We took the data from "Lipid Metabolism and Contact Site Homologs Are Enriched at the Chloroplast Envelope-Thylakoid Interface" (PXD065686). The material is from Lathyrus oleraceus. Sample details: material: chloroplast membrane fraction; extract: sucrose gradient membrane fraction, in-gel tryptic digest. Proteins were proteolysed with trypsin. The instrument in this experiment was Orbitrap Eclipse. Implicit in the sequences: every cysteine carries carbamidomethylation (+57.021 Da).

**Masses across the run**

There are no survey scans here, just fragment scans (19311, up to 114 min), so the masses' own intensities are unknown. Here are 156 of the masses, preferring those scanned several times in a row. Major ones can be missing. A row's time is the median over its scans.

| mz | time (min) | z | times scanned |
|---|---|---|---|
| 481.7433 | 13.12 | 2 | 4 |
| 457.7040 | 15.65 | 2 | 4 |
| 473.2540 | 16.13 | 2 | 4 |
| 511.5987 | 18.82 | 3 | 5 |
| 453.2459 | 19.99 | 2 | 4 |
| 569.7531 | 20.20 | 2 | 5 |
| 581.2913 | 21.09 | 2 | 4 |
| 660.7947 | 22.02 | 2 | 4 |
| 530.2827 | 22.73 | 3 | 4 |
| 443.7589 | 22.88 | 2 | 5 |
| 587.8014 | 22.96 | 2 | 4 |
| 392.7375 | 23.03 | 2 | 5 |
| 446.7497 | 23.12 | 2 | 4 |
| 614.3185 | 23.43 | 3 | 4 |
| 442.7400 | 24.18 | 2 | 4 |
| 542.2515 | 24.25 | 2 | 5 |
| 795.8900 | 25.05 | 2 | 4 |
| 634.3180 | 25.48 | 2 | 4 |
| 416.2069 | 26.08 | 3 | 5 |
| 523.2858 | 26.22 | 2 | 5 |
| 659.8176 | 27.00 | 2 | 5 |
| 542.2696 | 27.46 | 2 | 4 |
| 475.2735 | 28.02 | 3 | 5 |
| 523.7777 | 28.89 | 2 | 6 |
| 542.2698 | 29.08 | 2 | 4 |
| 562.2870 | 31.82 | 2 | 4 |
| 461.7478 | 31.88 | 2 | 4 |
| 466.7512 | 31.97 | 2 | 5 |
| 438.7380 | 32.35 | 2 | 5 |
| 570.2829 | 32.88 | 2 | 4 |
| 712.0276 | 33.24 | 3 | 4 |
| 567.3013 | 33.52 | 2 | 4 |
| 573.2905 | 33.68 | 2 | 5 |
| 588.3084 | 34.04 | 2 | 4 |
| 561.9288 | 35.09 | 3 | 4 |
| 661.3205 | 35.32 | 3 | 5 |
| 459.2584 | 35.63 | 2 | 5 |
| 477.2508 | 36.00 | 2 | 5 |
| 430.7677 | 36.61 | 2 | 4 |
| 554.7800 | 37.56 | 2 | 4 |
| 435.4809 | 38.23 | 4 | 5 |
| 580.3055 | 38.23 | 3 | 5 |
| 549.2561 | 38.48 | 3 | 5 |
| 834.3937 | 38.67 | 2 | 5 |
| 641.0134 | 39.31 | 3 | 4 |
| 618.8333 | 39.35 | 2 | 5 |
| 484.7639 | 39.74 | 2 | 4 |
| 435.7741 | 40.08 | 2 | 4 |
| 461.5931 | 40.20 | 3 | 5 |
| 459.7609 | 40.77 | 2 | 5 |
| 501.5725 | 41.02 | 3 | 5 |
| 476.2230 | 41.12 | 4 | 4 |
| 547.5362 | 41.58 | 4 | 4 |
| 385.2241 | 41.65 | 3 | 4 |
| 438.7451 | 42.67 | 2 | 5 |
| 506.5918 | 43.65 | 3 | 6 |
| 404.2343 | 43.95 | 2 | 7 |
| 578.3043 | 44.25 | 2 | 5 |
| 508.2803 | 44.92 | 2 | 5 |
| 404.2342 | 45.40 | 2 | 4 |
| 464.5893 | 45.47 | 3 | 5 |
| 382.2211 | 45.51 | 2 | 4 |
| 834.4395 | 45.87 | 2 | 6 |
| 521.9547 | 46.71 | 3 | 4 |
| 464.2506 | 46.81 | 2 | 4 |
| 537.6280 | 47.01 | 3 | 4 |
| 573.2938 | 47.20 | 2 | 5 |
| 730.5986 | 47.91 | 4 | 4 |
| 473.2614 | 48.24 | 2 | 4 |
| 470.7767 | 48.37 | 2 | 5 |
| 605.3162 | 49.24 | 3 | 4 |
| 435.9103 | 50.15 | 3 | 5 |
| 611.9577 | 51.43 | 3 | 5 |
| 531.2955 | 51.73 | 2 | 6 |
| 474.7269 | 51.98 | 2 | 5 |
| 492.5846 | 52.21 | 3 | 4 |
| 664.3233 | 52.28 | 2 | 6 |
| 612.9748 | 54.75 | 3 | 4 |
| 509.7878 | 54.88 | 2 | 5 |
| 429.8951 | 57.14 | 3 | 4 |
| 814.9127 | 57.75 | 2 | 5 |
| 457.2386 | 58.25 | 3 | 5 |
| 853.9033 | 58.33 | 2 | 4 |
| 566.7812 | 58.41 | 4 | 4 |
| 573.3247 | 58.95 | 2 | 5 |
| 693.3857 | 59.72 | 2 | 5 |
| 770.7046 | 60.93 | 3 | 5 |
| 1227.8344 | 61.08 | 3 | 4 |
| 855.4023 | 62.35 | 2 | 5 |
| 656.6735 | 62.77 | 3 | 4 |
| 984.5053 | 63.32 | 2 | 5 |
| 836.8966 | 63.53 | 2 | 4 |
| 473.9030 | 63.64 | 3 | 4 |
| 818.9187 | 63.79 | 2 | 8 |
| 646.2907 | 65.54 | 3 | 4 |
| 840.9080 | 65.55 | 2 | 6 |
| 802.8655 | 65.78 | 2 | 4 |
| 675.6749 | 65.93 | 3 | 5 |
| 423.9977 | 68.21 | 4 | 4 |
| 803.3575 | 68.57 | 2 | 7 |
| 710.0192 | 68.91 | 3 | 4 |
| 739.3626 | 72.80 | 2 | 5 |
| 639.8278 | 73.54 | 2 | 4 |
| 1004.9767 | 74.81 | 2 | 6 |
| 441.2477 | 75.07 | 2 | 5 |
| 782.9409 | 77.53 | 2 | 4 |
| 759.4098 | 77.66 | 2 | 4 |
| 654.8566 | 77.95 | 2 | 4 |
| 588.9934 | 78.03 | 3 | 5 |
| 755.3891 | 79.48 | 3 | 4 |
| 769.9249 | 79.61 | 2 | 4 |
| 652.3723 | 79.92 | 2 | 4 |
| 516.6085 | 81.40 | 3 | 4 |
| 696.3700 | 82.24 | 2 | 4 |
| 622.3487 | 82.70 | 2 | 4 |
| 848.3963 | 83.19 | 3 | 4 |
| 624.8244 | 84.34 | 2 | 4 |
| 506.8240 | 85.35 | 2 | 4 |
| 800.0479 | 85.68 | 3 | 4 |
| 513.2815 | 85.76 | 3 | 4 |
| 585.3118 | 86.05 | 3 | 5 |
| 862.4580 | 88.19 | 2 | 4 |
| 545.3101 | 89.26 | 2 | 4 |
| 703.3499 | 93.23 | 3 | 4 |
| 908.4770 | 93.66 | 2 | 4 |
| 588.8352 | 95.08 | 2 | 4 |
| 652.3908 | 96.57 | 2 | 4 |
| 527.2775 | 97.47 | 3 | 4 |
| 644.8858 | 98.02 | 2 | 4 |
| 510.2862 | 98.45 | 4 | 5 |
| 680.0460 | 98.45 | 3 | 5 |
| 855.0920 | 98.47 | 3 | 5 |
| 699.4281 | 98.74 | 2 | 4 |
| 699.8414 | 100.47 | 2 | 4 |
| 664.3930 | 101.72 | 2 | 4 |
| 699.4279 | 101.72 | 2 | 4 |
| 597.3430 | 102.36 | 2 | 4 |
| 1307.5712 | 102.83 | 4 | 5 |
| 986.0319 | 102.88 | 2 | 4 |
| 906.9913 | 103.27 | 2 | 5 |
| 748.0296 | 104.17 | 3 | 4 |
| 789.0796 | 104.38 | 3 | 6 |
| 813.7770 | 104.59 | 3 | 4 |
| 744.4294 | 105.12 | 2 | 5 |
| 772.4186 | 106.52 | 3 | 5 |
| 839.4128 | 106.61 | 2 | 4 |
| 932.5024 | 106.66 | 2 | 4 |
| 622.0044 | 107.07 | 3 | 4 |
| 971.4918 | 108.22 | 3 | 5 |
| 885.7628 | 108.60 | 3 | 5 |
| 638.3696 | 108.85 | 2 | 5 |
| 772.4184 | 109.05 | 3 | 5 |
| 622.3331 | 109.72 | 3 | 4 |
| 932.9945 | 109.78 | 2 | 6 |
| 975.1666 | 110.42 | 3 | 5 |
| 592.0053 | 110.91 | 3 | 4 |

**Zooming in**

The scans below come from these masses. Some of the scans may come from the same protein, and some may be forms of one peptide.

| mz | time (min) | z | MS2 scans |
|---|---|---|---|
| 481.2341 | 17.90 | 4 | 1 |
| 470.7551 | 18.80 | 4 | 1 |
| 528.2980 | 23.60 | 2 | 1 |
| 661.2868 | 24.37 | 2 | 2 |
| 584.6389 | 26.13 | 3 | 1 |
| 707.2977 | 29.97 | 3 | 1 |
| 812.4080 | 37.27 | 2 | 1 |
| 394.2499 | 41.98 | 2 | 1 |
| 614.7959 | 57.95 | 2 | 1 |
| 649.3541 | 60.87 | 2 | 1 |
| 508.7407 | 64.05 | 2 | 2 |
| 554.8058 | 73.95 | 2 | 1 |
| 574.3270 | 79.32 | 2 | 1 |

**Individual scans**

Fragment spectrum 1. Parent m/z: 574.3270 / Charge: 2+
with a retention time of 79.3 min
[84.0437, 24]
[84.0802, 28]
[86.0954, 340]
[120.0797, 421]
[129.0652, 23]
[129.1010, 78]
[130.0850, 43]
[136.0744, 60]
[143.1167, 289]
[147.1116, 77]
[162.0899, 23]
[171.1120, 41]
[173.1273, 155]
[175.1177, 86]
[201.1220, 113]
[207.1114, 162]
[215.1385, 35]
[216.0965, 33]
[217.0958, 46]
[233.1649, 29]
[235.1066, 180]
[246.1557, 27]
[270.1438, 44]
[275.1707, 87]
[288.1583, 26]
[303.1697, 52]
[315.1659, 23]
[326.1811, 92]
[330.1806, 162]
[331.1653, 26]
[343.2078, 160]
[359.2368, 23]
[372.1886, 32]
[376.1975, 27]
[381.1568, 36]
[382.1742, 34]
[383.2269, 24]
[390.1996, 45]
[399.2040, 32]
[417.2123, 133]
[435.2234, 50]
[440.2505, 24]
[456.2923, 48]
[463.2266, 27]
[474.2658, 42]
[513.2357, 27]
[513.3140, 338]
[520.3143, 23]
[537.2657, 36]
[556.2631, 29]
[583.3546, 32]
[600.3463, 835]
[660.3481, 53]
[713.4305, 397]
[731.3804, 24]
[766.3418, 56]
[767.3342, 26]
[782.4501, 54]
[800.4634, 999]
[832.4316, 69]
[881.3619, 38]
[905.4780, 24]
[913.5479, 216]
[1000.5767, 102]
Top candidate: FSISLSGLPAR
Confidence: 0.99
Next best: n/a
Protein: Peptide deformylase (KIW84_035079, A0A9D4Y5R4)
Peak assignments: 175.1177 is y1 | 246.1557 is y2 | 343.2078 is y3 | 456.2923 is y4 | 513.3140 is y5 | 600.3463 is y6 | 713.4305 is y7 | 800.4634 is y8 | 913.5479 is y9 | 1000.5767 is y10 | 235.1066 is b2 | 435.2234 is b4 | 326.1811 is y3-NH3 | 782.4501 is y8-H2O | 217.0958 is b2-H2O | 330.1806 is b3-H2O | 417.2123 is b4-H2O | 207.1114 is a2 | 143.1167 is int(GL-CO) | 171.1120 is int(GL) | 173.1273 is int(SI-CO) | 201.1220 is int(SI) | 86.0954 is imm L/I | 120.0797 is imm F

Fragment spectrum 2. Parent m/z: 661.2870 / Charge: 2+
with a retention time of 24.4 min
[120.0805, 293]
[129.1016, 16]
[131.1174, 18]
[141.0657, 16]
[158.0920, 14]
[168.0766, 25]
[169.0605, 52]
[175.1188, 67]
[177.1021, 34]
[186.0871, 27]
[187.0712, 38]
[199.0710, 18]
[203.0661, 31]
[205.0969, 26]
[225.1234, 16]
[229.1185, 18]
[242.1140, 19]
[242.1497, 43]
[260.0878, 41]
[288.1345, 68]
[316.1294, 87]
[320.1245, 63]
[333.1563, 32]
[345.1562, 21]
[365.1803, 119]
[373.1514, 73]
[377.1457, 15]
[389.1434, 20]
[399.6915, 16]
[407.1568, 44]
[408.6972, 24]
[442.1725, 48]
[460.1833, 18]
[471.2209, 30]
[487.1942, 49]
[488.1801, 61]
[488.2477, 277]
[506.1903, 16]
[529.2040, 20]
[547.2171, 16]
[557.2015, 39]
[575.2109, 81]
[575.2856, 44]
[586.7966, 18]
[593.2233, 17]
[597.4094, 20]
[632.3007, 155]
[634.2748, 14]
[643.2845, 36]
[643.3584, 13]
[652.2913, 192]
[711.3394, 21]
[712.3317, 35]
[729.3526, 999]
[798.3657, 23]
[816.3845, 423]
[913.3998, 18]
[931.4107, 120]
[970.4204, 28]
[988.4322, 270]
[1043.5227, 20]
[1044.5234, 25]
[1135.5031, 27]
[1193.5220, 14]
Top candidate: none found

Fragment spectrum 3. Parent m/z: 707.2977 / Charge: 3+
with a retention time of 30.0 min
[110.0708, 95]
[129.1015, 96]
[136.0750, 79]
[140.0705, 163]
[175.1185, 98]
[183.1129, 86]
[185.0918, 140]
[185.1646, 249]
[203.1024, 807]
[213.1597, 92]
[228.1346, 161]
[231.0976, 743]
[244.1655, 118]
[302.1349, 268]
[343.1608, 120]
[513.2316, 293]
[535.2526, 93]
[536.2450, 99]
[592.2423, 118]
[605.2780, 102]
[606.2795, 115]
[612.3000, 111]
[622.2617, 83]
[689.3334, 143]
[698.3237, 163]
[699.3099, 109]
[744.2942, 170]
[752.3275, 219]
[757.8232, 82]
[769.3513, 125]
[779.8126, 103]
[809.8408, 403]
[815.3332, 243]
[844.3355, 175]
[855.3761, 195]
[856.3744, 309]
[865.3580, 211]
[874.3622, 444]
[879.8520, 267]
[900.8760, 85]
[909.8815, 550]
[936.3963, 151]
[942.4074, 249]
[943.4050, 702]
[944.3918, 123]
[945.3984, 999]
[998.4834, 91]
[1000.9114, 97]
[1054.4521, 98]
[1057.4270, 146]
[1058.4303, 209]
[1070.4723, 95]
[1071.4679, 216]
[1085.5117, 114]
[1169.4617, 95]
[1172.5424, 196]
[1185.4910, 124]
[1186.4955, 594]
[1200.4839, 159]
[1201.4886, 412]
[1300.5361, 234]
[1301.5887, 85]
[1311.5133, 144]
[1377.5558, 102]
Top candidate: TEAAEDSDESSKEEVHDEL
Confidence: 0.99
Next best: n/a
Protein: Calreticulin (KIW84_064128, A0A9D4WAS3)
Peak assignments: 513.2316 is y4 | 612.3000 is y5 | 998.4834 is y8 | 1085.5117 is y9 | 1172.5424 is y10 | 1301.5887 is y11 | 752.3275 is y13++ | 809.8408 is y14++ | 874.3622 is y15++ | 909.8815 is y16++ | 945.3984 is y17++ | 231.0976 is b2 | 302.1349 is b3 | 865.3580 is y15-H2O++ | 900.8760 is y16-H2O++ | 936.3963 is y17-H2O++ | 1000.9114 is y18-H2O++ | 203.1024 is a2 | 110.0708 is imm H

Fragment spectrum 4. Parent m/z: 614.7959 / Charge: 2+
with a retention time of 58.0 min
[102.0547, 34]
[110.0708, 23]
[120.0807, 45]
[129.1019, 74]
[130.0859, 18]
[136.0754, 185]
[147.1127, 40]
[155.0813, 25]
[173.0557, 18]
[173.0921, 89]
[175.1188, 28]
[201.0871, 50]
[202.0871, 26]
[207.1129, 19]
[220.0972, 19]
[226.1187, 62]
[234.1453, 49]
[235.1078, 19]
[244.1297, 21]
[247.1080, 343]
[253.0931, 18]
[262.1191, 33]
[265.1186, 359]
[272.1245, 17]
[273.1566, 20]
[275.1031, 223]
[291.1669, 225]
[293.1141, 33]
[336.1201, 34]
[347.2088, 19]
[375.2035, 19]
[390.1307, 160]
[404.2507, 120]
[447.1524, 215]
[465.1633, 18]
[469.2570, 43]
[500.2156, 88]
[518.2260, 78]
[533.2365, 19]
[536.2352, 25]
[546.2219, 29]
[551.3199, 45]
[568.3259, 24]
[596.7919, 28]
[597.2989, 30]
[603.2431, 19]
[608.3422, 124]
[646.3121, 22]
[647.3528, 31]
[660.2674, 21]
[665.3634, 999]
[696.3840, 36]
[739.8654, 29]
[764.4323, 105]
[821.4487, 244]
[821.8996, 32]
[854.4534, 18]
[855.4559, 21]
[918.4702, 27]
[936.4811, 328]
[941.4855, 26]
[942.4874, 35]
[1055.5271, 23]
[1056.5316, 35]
Top candidate: EYDGVGGFIGSK
Confidence: 0.99
Next best: n/a
Protein: NusG-like N-terminal domain-containing protein (KIW84_076627, A0A9D5A1E2)
Peak assignments: 147.1127 is y1 | 234.1453 is y2 | 291.1669 is y3 | 404.2507 is y4 | 551.3199 is y5 | 608.3422 is y6 | 665.3634 is y7 | 764.4323 is y8 | 821.4487 is y9 | 936.4811 is y10 | 293.1141 is b2 | 465.1633 is b4 | 129.1019 is y1-H2O | 130.0859 is y1-NH3 | 273.1566 is y3-H2O | 647.3528 is y7-H2O | 918.4702 is y10-H2O | 275.1031 is b2-H2O | 390.1307 is b3-H2O | 447.1524 is b4-H2O | 546.2219 is b5-H2O | 603.2431 is b6-H2O | 660.2674 is b7-H2O | 102.0547 is a1 | 265.1186 is a2 | 173.0557 is int(DG) | 262.1191 is int(GGF) | 272.1245 is int(DGV) | 336.1201 is int(YDG) | 375.2035 is int(GGFI) | 120.0807 is imm F | 136.0754 is imm Y
Another precursor seems to contribute: AEYAVDHNSGTGAVFFR [z=3] - 175.1188 is y1 | 201.0871 is b2 | 469.2570 is y3 | 568.3259 is y4 | 696.3840 is y6 | 854.4534 is y8 | 941.4855 is y9 | 1055.5271 is y10

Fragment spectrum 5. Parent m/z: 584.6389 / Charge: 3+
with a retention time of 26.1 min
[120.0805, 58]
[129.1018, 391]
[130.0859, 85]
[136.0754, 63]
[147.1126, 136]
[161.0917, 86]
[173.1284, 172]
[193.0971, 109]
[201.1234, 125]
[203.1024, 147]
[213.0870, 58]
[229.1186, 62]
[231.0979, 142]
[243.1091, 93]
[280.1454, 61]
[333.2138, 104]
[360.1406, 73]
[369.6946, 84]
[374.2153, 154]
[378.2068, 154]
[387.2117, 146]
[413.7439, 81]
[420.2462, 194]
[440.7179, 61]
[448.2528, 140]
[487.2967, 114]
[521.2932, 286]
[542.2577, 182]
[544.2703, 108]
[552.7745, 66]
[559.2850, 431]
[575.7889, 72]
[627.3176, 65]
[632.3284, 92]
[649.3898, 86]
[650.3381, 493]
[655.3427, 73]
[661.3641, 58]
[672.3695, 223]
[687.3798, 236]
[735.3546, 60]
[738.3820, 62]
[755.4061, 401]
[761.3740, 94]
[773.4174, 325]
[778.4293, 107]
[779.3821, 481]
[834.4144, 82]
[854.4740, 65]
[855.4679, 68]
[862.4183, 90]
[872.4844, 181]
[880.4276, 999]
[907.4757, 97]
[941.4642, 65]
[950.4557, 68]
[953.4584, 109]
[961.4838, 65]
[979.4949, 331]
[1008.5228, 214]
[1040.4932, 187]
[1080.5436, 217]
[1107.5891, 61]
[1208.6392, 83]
Top candidate: KTSNQLTVTEETSSVK
Confidence: 0.99
Next best: n/a
Protein: NusG-like N-terminal domain-containing protein (KIW84_076627, A0A9D5A1E2)
Peak assignments: 147.1126 is y1 | 333.2138 is y3 | 420.2462 is y4 | 521.2932 is y5 | 650.3381 is y6 | 779.3821 is y7 | 880.4276 is y8 | 440.7179 is y8++ | 979.4949 is y9 | 1080.5436 is y10 | 559.2850 is b5 | 280.1454 is b5++ | 672.3695 is b6 | 773.4174 is b7 | 387.2117 is b7++ | 872.4844 is b8 | 129.1018 is y1-H2O | 130.0859 is y1-NH3 | 632.3284 is y6-H2O | 761.3740 is y7-H2O | 862.4183 is y8-H2O | 961.4838 is y9-H2O | 542.2577 is b5-NH3 | 655.3427 is b6-NH3 | 755.4061 is b7-H2O | 378.2068 is b7-H2O++ | 854.4740 is b8-H2O | 173.1284 is int(TV-CO) | 201.1234 is int(TV) | 203.1024 is int(TE-CO) | 213.0870 is int(TE-H2O) | 231.0979 is int(TE) | 243.1091 is int(NQ) | 360.1406 is int(TEE)

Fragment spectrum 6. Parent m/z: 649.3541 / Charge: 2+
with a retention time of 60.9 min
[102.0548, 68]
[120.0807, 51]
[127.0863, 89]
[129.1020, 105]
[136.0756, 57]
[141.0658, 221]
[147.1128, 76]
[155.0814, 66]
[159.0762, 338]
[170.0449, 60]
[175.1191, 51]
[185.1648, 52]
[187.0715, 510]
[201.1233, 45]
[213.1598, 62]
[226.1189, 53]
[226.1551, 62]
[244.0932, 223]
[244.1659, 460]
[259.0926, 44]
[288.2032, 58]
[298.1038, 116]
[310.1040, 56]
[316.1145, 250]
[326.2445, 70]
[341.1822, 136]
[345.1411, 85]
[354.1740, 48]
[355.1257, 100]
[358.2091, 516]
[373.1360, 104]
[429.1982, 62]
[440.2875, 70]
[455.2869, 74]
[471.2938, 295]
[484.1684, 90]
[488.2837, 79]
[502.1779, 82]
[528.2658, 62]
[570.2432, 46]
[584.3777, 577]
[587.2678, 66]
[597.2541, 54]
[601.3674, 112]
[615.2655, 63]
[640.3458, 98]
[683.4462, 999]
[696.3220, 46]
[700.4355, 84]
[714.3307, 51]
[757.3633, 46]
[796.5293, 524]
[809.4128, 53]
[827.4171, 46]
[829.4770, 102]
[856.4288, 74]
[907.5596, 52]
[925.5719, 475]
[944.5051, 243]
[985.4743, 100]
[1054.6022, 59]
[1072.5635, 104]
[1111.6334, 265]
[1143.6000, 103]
Top candidate: GEGEEIVLINPK
Confidence: 0.99
Next best: n/a
Protein: Peptide deformylase (KIW84_035079, A0A9D4Y5R4)
Peak assignments: 147.1128 is y1 | 244.1659 is y2 | 358.2091 is y3 | 471.2938 is y4 | 584.3777 is y5 | 683.4462 is y6 | 796.5293 is y7 | 925.5719 is y8 | 1111.6334 is y10 | 187.0715 is b2 | 244.0932 is b3 | 373.1360 is b4 | 502.1779 is b5 | 615.2655 is b6 | 714.3307 is b7 | 827.4171 is b8 | 129.1020 is y1-H2O | 226.1551 is y2-H2O | 341.1822 is y3-NH3 | 907.5596 is y8-H2O | 355.1257 is b4-H2O | 484.1684 is b5-H2O | 597.2541 is b6-H2O | 696.3220 is b7-H2O | 809.4128 is b8-H2O | 159.0762 is a2 | 345.1411 is a4 | 587.2678 is a6 | 640.3458 is p-H2O++ | 185.1648 is int(IV-CO) | 213.1598 is int(IV) | 259.0926 is int(EE) | 298.1038 is int(EGE-H2O) | 316.1145 is int(EGE) | 326.2445 is int(IVL) | 429.1982 is int(GEEI) | 440.2875 is int(VLIN) | 455.2869 is int(EIVL) | 102.0548 is imm E
Another precursor seems to contribute: GPAQDEVIAELR [z=2] - 155.0814 is b2 | 175.1191 is y1 | 226.1189 is b3 | 288.2032 is y2 | 488.2837 is y4 | 601.3674 is y5 | 700.4355 is y6 | 829.4770 is y7 | 944.5051 is y8 | 1072.5635 is y9 | 1143.6000 is y10

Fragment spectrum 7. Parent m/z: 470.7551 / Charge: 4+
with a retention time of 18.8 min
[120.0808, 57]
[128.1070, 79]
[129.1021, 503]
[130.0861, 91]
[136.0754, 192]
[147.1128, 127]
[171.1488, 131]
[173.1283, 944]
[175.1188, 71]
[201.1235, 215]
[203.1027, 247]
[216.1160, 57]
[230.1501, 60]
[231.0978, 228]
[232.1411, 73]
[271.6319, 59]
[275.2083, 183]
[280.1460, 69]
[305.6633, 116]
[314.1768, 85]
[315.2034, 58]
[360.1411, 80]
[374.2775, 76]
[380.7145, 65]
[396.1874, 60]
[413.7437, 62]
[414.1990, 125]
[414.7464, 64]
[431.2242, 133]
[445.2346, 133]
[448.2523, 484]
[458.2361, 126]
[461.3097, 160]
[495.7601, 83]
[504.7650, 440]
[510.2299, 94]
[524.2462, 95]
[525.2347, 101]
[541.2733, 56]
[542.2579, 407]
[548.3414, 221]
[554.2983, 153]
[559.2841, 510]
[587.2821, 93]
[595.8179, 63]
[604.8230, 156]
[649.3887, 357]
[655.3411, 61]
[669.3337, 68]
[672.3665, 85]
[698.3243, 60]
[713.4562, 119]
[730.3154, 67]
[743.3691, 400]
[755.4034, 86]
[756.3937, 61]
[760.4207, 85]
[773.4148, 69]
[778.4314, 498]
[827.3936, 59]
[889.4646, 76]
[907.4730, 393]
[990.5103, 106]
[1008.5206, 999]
Relative to scan 5, this peptide measures about 128.10 Da heavier. Recurring here: scan 5's b5, b5++, b6, b7 and y1. Moved by the same mass: scan 5's y3 to 461.3097 (y4 here), y4 to 548.3414 (y5 here), y5 to 649.3887 (y6 here), y6 to 778.4314 (y7 here), y7 to 907.4730 (y8 here).
Top candidate: KTSNQLTVTEETSSVKK
Confidence: 0.99
Next best: n/a
Protein: NusG-like N-terminal domain-containing protein (KIW84_076627, A0A9D5A1E2)
Peak assignments: 147.1128 is y1 | 275.2083 is y2 | 374.2775 is y3 | 461.3097 is y4 | 548.3414 is y5 | 649.3887 is y6 | 778.4314 is y7 | 907.4730 is y8 | 1008.5206 is y9 | 504.7650 is y9++ | 554.2983 is y10++ | 604.8230 is y11++ | 230.1501 is b2 | 431.2242 is b4 | 216.1160 is b4++ | 559.2841 is b5 | 280.1460 is b5++ | 672.3665 is b6 | 773.4148 is b7 | 129.1021 is y1-H2O | 130.0861 is y1-NH3 | 760.4207 is y7-H2O | 380.7145 is y7-H2O++ | 889.4646 is y8-H2O | 445.2346 is y8-H2O++ | 990.5103 is y9-H2O | 495.7601 is y9-H2O++ | 595.8179 is y11-H2O++ | 414.1990 is b4-NH3 | 541.2733 is b5-H2O | 542.2579 is b5-NH3 | 271.6319 is b5-NH3++ | 655.3411 is b6-NH3 | 755.4034 is b7-H2O | 756.3937 is b7-NH3 | 173.1283 is int(TV-CO) | 201.1235 is int(TV) | 203.1027 is int(TE-CO) | 231.0978 is int(TE) | 315.2034 is int(SVK) | 360.1411 is int(TEE)

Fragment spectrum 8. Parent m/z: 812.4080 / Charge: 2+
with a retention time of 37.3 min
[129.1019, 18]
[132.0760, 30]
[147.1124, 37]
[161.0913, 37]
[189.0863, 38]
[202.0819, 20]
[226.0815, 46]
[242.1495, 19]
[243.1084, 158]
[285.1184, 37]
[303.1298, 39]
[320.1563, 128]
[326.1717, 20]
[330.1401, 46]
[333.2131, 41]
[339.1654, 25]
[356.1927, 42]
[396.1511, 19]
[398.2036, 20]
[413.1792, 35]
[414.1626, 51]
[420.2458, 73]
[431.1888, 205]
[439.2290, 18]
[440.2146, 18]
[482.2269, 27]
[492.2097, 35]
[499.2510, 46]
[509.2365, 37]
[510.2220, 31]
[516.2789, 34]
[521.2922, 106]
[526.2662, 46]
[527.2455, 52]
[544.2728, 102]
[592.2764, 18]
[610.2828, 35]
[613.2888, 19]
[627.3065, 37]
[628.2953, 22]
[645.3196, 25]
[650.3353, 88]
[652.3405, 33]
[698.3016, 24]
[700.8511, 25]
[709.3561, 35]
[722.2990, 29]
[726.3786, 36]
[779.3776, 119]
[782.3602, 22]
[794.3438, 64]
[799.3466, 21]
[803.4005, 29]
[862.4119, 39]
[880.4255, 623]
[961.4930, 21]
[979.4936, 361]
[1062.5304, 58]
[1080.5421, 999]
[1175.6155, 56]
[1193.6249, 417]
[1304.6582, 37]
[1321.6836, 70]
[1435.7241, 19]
Against scan 5, this peptide measures about 128.09 Da lighter. Shared peaks include that scan's y3, y4, y5, y6, y7, y8, y9 and y10. Shifted by that mass: that scan's b5 to 431.1888 (b4 here), b6 to 544.2728 (b5 here), b7 to 645.3196 (b6 here).
Top candidate: TSNQLTVTEETSSVK
Confidence: 0.99
Next best: n/a
Protein: NusG-like N-terminal domain-containing protein (KIW84_076627, A0A9D5A1E2)
Peak assignments: 147.1124 is y1 | 333.2131 is y3 | 420.2458 is y4 | 521.2922 is y5 | 650.3353 is y6 | 779.3776 is y7 | 880.4255 is y8 | 979.4936 is y9 | 1080.5421 is y10 | 1193.6249 is y11 | 1321.6836 is y12 | 1435.7241 is y13 | 189.0863 is b2 | 303.1298 is b3 | 431.1888 is b4 | 544.2728 is b5 | 645.3196 is b6 | 129.1019 is y1-H2O | 862.4119 is y8-H2O | 1062.5304 is y10-H2O | 1175.6155 is y11-H2O | 1304.6582 is y12-NH3 | 652.3405 is y12-H2O++ | 709.3561 is y13-H2O++ | 285.1184 is b3-H2O | 413.1792 is b4-H2O | 414.1626 is b4-NH3 | 526.2662 is b5-H2O | 527.2455 is b5-NH3 | 627.3065 is b6-H2O | 628.2953 is b6-NH3 | 726.3786 is b7-H2O | 161.0913 is a2 | 516.2789 is a5 | 803.4005 is p-H2O++ | 202.0819 is int(SN) | 242.1495 is int(QL) | 243.1084 is int(NQ) | 330.1401 is int(SNQ) | 356.1927 is int(NQL)

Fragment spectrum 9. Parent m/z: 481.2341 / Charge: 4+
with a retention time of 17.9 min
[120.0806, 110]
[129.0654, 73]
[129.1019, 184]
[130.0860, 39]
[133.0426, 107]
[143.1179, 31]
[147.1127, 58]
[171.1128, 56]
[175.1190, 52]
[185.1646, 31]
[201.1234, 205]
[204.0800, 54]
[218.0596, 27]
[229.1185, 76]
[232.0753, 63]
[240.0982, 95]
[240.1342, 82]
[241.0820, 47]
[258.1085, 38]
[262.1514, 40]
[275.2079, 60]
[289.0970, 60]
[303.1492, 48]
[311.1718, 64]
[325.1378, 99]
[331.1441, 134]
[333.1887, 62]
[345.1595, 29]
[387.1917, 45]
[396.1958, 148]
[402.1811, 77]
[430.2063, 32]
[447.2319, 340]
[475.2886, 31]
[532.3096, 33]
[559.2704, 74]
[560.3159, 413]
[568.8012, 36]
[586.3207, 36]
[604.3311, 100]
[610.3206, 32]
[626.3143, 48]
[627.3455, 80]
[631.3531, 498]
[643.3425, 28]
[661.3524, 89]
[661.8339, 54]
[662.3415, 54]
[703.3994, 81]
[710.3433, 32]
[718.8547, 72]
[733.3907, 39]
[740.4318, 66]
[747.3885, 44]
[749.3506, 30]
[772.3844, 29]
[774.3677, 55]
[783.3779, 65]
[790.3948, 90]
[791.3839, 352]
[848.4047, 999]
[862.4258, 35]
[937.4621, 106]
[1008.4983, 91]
Top candidate: VEQENADKAFEEEQKK
Confidence: 0.99
Next best: n/a
Protein: NusG-like N-terminal domain-containing protein (KIW84_076627, A0A9D5A1E2)
Peak assignments: 147.1127 is y1 | 275.2079 is y2 | 532.3096 is y4 | 661.3524 is y5 | 790.3948 is y6 | 937.4621 is y7 | 1008.4983 is y8 | 568.8012 is y9++ | 626.3143 is y10++ | 661.8339 is y11++ | 718.8547 is y12++ | 783.3779 is y13++ | 229.1185 is b2 | 129.1019 is y1-H2O | 130.0860 is y1-NH3 | 643.3425 is y5-H2O | 772.3844 is y6-H2O | 387.1917 is y6-NH3++ | 710.3433 is y12-NH3++ | 774.3677 is y13-H2O++ | 201.1234 is a2 | 120.0806 is imm F | 662.3415 is y11++ isotope
Another precursor seems to contribute: KLQEQIVEAEKK [z=3] - 475.2886 is y4 | 604.3311 is y5 | 627.3455 is b5 | 703.3994 is y6 | 740.4318 is b6

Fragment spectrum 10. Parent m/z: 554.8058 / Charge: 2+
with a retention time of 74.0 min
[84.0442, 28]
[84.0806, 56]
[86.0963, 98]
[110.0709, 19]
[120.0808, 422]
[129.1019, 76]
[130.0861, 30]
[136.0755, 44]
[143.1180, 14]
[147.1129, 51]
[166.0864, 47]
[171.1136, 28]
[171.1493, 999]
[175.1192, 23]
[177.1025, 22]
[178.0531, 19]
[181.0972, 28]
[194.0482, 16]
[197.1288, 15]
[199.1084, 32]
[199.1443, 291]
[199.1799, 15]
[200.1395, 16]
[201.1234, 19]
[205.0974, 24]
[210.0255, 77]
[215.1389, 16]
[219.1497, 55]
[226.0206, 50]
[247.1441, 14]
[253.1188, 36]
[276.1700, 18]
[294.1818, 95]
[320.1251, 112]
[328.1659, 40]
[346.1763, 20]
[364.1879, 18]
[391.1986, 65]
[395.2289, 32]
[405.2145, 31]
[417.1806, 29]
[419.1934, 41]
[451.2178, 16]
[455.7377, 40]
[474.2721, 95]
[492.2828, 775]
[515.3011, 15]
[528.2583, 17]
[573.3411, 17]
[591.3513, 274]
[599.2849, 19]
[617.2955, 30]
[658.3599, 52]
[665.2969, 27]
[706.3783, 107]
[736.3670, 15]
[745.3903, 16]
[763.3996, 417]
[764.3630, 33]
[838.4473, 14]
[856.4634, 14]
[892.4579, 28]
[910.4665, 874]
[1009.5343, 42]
Top candidate: VVFGDVPTFK
Confidence: 0.99
Next best: n/a
Protein: Uncharacterized protein (KIW84_073526, A0A9D4ZVQ1)
Peak assignments: 147.1129 is y1 | 294.1818 is y2 | 395.2289 is y3 | 492.2828 is y4 | 591.3513 is y5 | 706.3783 is y6 | 763.3996 is y7 | 910.4665 is y8 | 455.7377 is y8++ | 1009.5343 is y9 | 199.1443 is b2 | 129.1019 is y1-H2O | 130.0861 is y1-NH3 | 276.1700 is y2-H2O | 474.2721 is y4-H2O | 573.3411 is y5-H2O | 745.3903 is y7-H2O | 892.4579 is y8-H2O | 171.1493 is a2 | 171.1136 is int(PT-CO) | 177.1025 is int(FG-CO) | 181.0972 is int(PT-H2O) | 197.1288 is int(VP) | 199.1084 is int(PT) | 205.0974 is int(FG) | 219.1497 is int(VF-CO) | 247.1441 is int(VF) | 320.1251 is int(FGD) | 328.1659 is int(PTF-H2O) | 346.1763 is int(PTF) | 419.1934 is int(VFGD) | 84.0806 is imm K-NH3 | 120.0808 is imm F

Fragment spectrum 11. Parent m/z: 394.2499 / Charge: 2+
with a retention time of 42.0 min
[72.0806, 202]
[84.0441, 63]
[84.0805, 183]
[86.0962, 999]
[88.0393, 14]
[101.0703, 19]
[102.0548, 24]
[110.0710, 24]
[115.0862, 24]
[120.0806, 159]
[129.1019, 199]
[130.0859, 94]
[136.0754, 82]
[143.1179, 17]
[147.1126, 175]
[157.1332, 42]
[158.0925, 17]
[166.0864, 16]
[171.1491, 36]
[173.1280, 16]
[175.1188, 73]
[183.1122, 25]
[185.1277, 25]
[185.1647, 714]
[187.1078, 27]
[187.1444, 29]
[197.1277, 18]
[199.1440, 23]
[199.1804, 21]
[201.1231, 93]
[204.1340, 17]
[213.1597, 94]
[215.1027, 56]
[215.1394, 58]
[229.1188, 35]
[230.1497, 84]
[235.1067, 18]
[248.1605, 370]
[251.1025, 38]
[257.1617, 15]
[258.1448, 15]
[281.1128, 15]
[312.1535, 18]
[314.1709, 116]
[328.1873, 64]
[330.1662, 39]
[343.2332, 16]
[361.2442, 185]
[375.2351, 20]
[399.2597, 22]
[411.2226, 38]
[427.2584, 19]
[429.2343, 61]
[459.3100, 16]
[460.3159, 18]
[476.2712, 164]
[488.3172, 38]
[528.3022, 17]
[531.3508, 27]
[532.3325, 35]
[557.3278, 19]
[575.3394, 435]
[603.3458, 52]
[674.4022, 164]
Top candidate: VLDTVLK
Confidence: 0.75
Next best: LVSELVK [0.15]
Protein: Uncharacterized protein (KIW84_020391, A0A9D4Y789), if the peptide is right
Peak assignments under the best match: 147.1126 is y1 | 460.3159 is y4 | 575.3394 is y5 | 213.1597 is b2 | 328.1873 is b3 | 429.2343 is b4 | 528.3022 is b5 | 129.1019 is y1-H2O | 130.0859 is y1-NH3 | 557.3278 is y5-H2O | 411.2226 is b4-H2O | 185.1647 is a2 | 173.1280 is int(TV-CO) | 183.1122 is int(TV-H2O) | 201.1231 is int(TV) | 229.1188 is int(LD) | 312.1535 is int(LDT-H2O) | 330.1662 is int(LDT) | 72.0806 is imm V | 84.0805 is imm K-NH3 | 86.0962 is imm L/I | 88.0393 is imm D

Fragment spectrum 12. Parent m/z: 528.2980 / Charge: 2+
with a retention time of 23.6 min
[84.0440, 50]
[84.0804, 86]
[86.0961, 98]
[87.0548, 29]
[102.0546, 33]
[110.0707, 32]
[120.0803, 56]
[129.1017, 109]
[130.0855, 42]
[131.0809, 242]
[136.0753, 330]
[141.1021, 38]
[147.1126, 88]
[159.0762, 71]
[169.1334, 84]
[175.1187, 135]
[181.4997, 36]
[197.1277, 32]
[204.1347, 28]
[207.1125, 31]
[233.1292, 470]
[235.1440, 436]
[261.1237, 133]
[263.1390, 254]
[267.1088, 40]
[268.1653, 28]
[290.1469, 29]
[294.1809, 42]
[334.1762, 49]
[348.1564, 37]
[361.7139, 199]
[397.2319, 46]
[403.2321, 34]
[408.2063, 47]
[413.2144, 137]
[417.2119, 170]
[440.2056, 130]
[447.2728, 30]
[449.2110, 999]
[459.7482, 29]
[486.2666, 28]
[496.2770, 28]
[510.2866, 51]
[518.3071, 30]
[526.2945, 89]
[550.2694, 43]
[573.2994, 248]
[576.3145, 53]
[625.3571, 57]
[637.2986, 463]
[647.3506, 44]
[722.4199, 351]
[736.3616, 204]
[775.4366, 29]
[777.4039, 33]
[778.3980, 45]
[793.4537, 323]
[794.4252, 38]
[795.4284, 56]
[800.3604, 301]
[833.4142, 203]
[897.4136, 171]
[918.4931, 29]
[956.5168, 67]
Top candidate: VYAPVIHEK
Confidence: 0.99
Next best: n/a
Protein: NusG-like N-terminal domain-containing protein (KIW84_076627, A0A9D5A1E2)
Peak assignments: 147.1126 is y1 | 413.2144 is y3 | 526.2945 is y4 | 722.4199 is y6 | 361.7139 is y6++ | 793.4537 is y7 | 397.2319 is y7++ | 956.5168 is y8 | 263.1390 is b2 | 334.1762 is b3 | 129.1017 is y1-H2O | 130.0855 is y1-NH3 | 235.1440 is a2 | 268.1653 is int(APV) | 447.2728 is int(PVIH) | 576.3145 is int(PVIHE) | 84.0440 is imm E-H2O | 84.0804 is imm K-NH3 | 86.0961 is imm L/I | 102.0546 is imm E | 110.0707 is imm H | 136.0753 is imm Y
Another precursor seems to contribute: SAPYSM[Oxidation]IDR [z=2] - 159.0762 is b2 | 175.1187 is y1 | 290.1469 is y2 | 403.2321 is y3 | 550.2694 is y4 | 637.2986 is y5 | 800.3604 is y6 | 897.4136 is y7

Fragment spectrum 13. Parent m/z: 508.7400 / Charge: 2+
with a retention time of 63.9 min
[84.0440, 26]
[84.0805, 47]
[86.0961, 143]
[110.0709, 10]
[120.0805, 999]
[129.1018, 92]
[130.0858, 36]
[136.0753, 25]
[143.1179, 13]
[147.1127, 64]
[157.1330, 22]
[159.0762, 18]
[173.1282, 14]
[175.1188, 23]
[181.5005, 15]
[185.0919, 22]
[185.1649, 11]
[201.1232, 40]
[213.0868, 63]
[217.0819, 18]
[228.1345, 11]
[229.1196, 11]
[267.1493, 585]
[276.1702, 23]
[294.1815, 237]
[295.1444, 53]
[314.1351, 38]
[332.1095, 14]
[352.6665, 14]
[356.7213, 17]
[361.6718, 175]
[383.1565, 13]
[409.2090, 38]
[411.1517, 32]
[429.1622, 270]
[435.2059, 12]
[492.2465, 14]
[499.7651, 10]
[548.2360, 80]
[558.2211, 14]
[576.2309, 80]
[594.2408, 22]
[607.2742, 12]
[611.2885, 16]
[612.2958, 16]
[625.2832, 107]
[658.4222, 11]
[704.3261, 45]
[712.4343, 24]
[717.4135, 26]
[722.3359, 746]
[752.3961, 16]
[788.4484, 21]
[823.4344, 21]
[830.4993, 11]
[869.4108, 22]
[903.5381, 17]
Top candidate: FFPDTDFK
Confidence: 0.99
Next best: n/a
Protein: NusG-like N-terminal domain-containing protein (KIW84_076627, A0A9D5A1E2)
Peak assignments: 147.1127 is y1 | 294.1815 is y2 | 409.2090 is y3 | 625.2832 is y5 | 722.3359 is y6 | 361.6718 is y6++ | 869.4108 is y7 | 435.2059 is y7++ | 295.1444 is b2 | 129.1018 is y1-H2O | 130.0858 is y1-NH3 | 276.1702 is y2-H2O | 492.2465 is y4-H2O | 607.2742 is y5-H2O | 704.3261 is y6-H2O | 352.6665 is y6-H2O++ | 267.1493 is a2 | 185.0919 is int(PD-CO) | 213.0868 is int(PD) | 217.0819 is int(DT) | 314.1351 is int(PDT) | 332.1095 is int(DTD) | 429.1622 is int(PDTD) | 576.2309 is int(PDTDF) | 84.0805 is imm K-NH3 | 120.0805 is imm F

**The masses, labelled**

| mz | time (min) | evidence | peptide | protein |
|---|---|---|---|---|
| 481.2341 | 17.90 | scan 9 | VEQENADKAFEEEQKK | NusG-like N-terminal domain-containing protein (A0A9D5A1E2) |
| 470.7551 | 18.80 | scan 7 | KTSNQLTVTEETSSVKK | NusG-like N-terminal domain-containing protein (A0A9D5A1E2) |
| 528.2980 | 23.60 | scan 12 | VYAPVIHEK | NusG-like N-terminal domain-containing protein (A0A9D5A1E2) |
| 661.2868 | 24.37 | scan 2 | unassigned | - |
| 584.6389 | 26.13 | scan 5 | KTSNQLTVTEETSSVK | NusG-like N-terminal domain-containing protein (A0A9D5A1E2) |
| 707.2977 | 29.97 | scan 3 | TEAAEDSDESSKEEVHDEL | Calreticulin (A0A9D4WAS3) |
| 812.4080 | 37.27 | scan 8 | TSNQLTVTEETSSVK | NusG-like N-terminal domain-containing protein (A0A9D5A1E2) |
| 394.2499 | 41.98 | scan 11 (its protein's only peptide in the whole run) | VLDTVLK (uncertain) | Uncharacterized protein (A0A9D4Y789), if the peptide is right (rests on one peptide) |
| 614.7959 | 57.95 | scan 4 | EYDGVGGFIGSK | NusG-like N-terminal domain-containing protein (A0A9D5A1E2) |
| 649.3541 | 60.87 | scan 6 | GEGEEIVLINPK | Peptide deformylase (A0A9D4Y5R4) |
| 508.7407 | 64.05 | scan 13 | FFPDTDFK | NusG-like N-terminal domain-containing protein (A0A9D5A1E2) |
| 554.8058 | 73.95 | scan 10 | VVFGDVPTFK | Uncharacterized protein (A0A9D4ZVQ1) |
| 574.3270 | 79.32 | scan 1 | FSISLSGLPAR | Peptide deformylase (A0A9D4Y5R4) |

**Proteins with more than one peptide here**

- Scans 1 and 6: 2 peptides of Peptide deformylase (KIW84_035079, A0A9D4Y5R4). These scans cover residues 131-142 and 185-195 of its 263 residues.
- Scans 4, 5, 7, 8, 9, 12 and 13: 7 peptides of NusG-like N-terminal domain-containing protein (KIW84_076627, A0A9D5A1E2). These scans cover residues 125-141, 177-188, 216-231 and 262-278 of its 337 residues.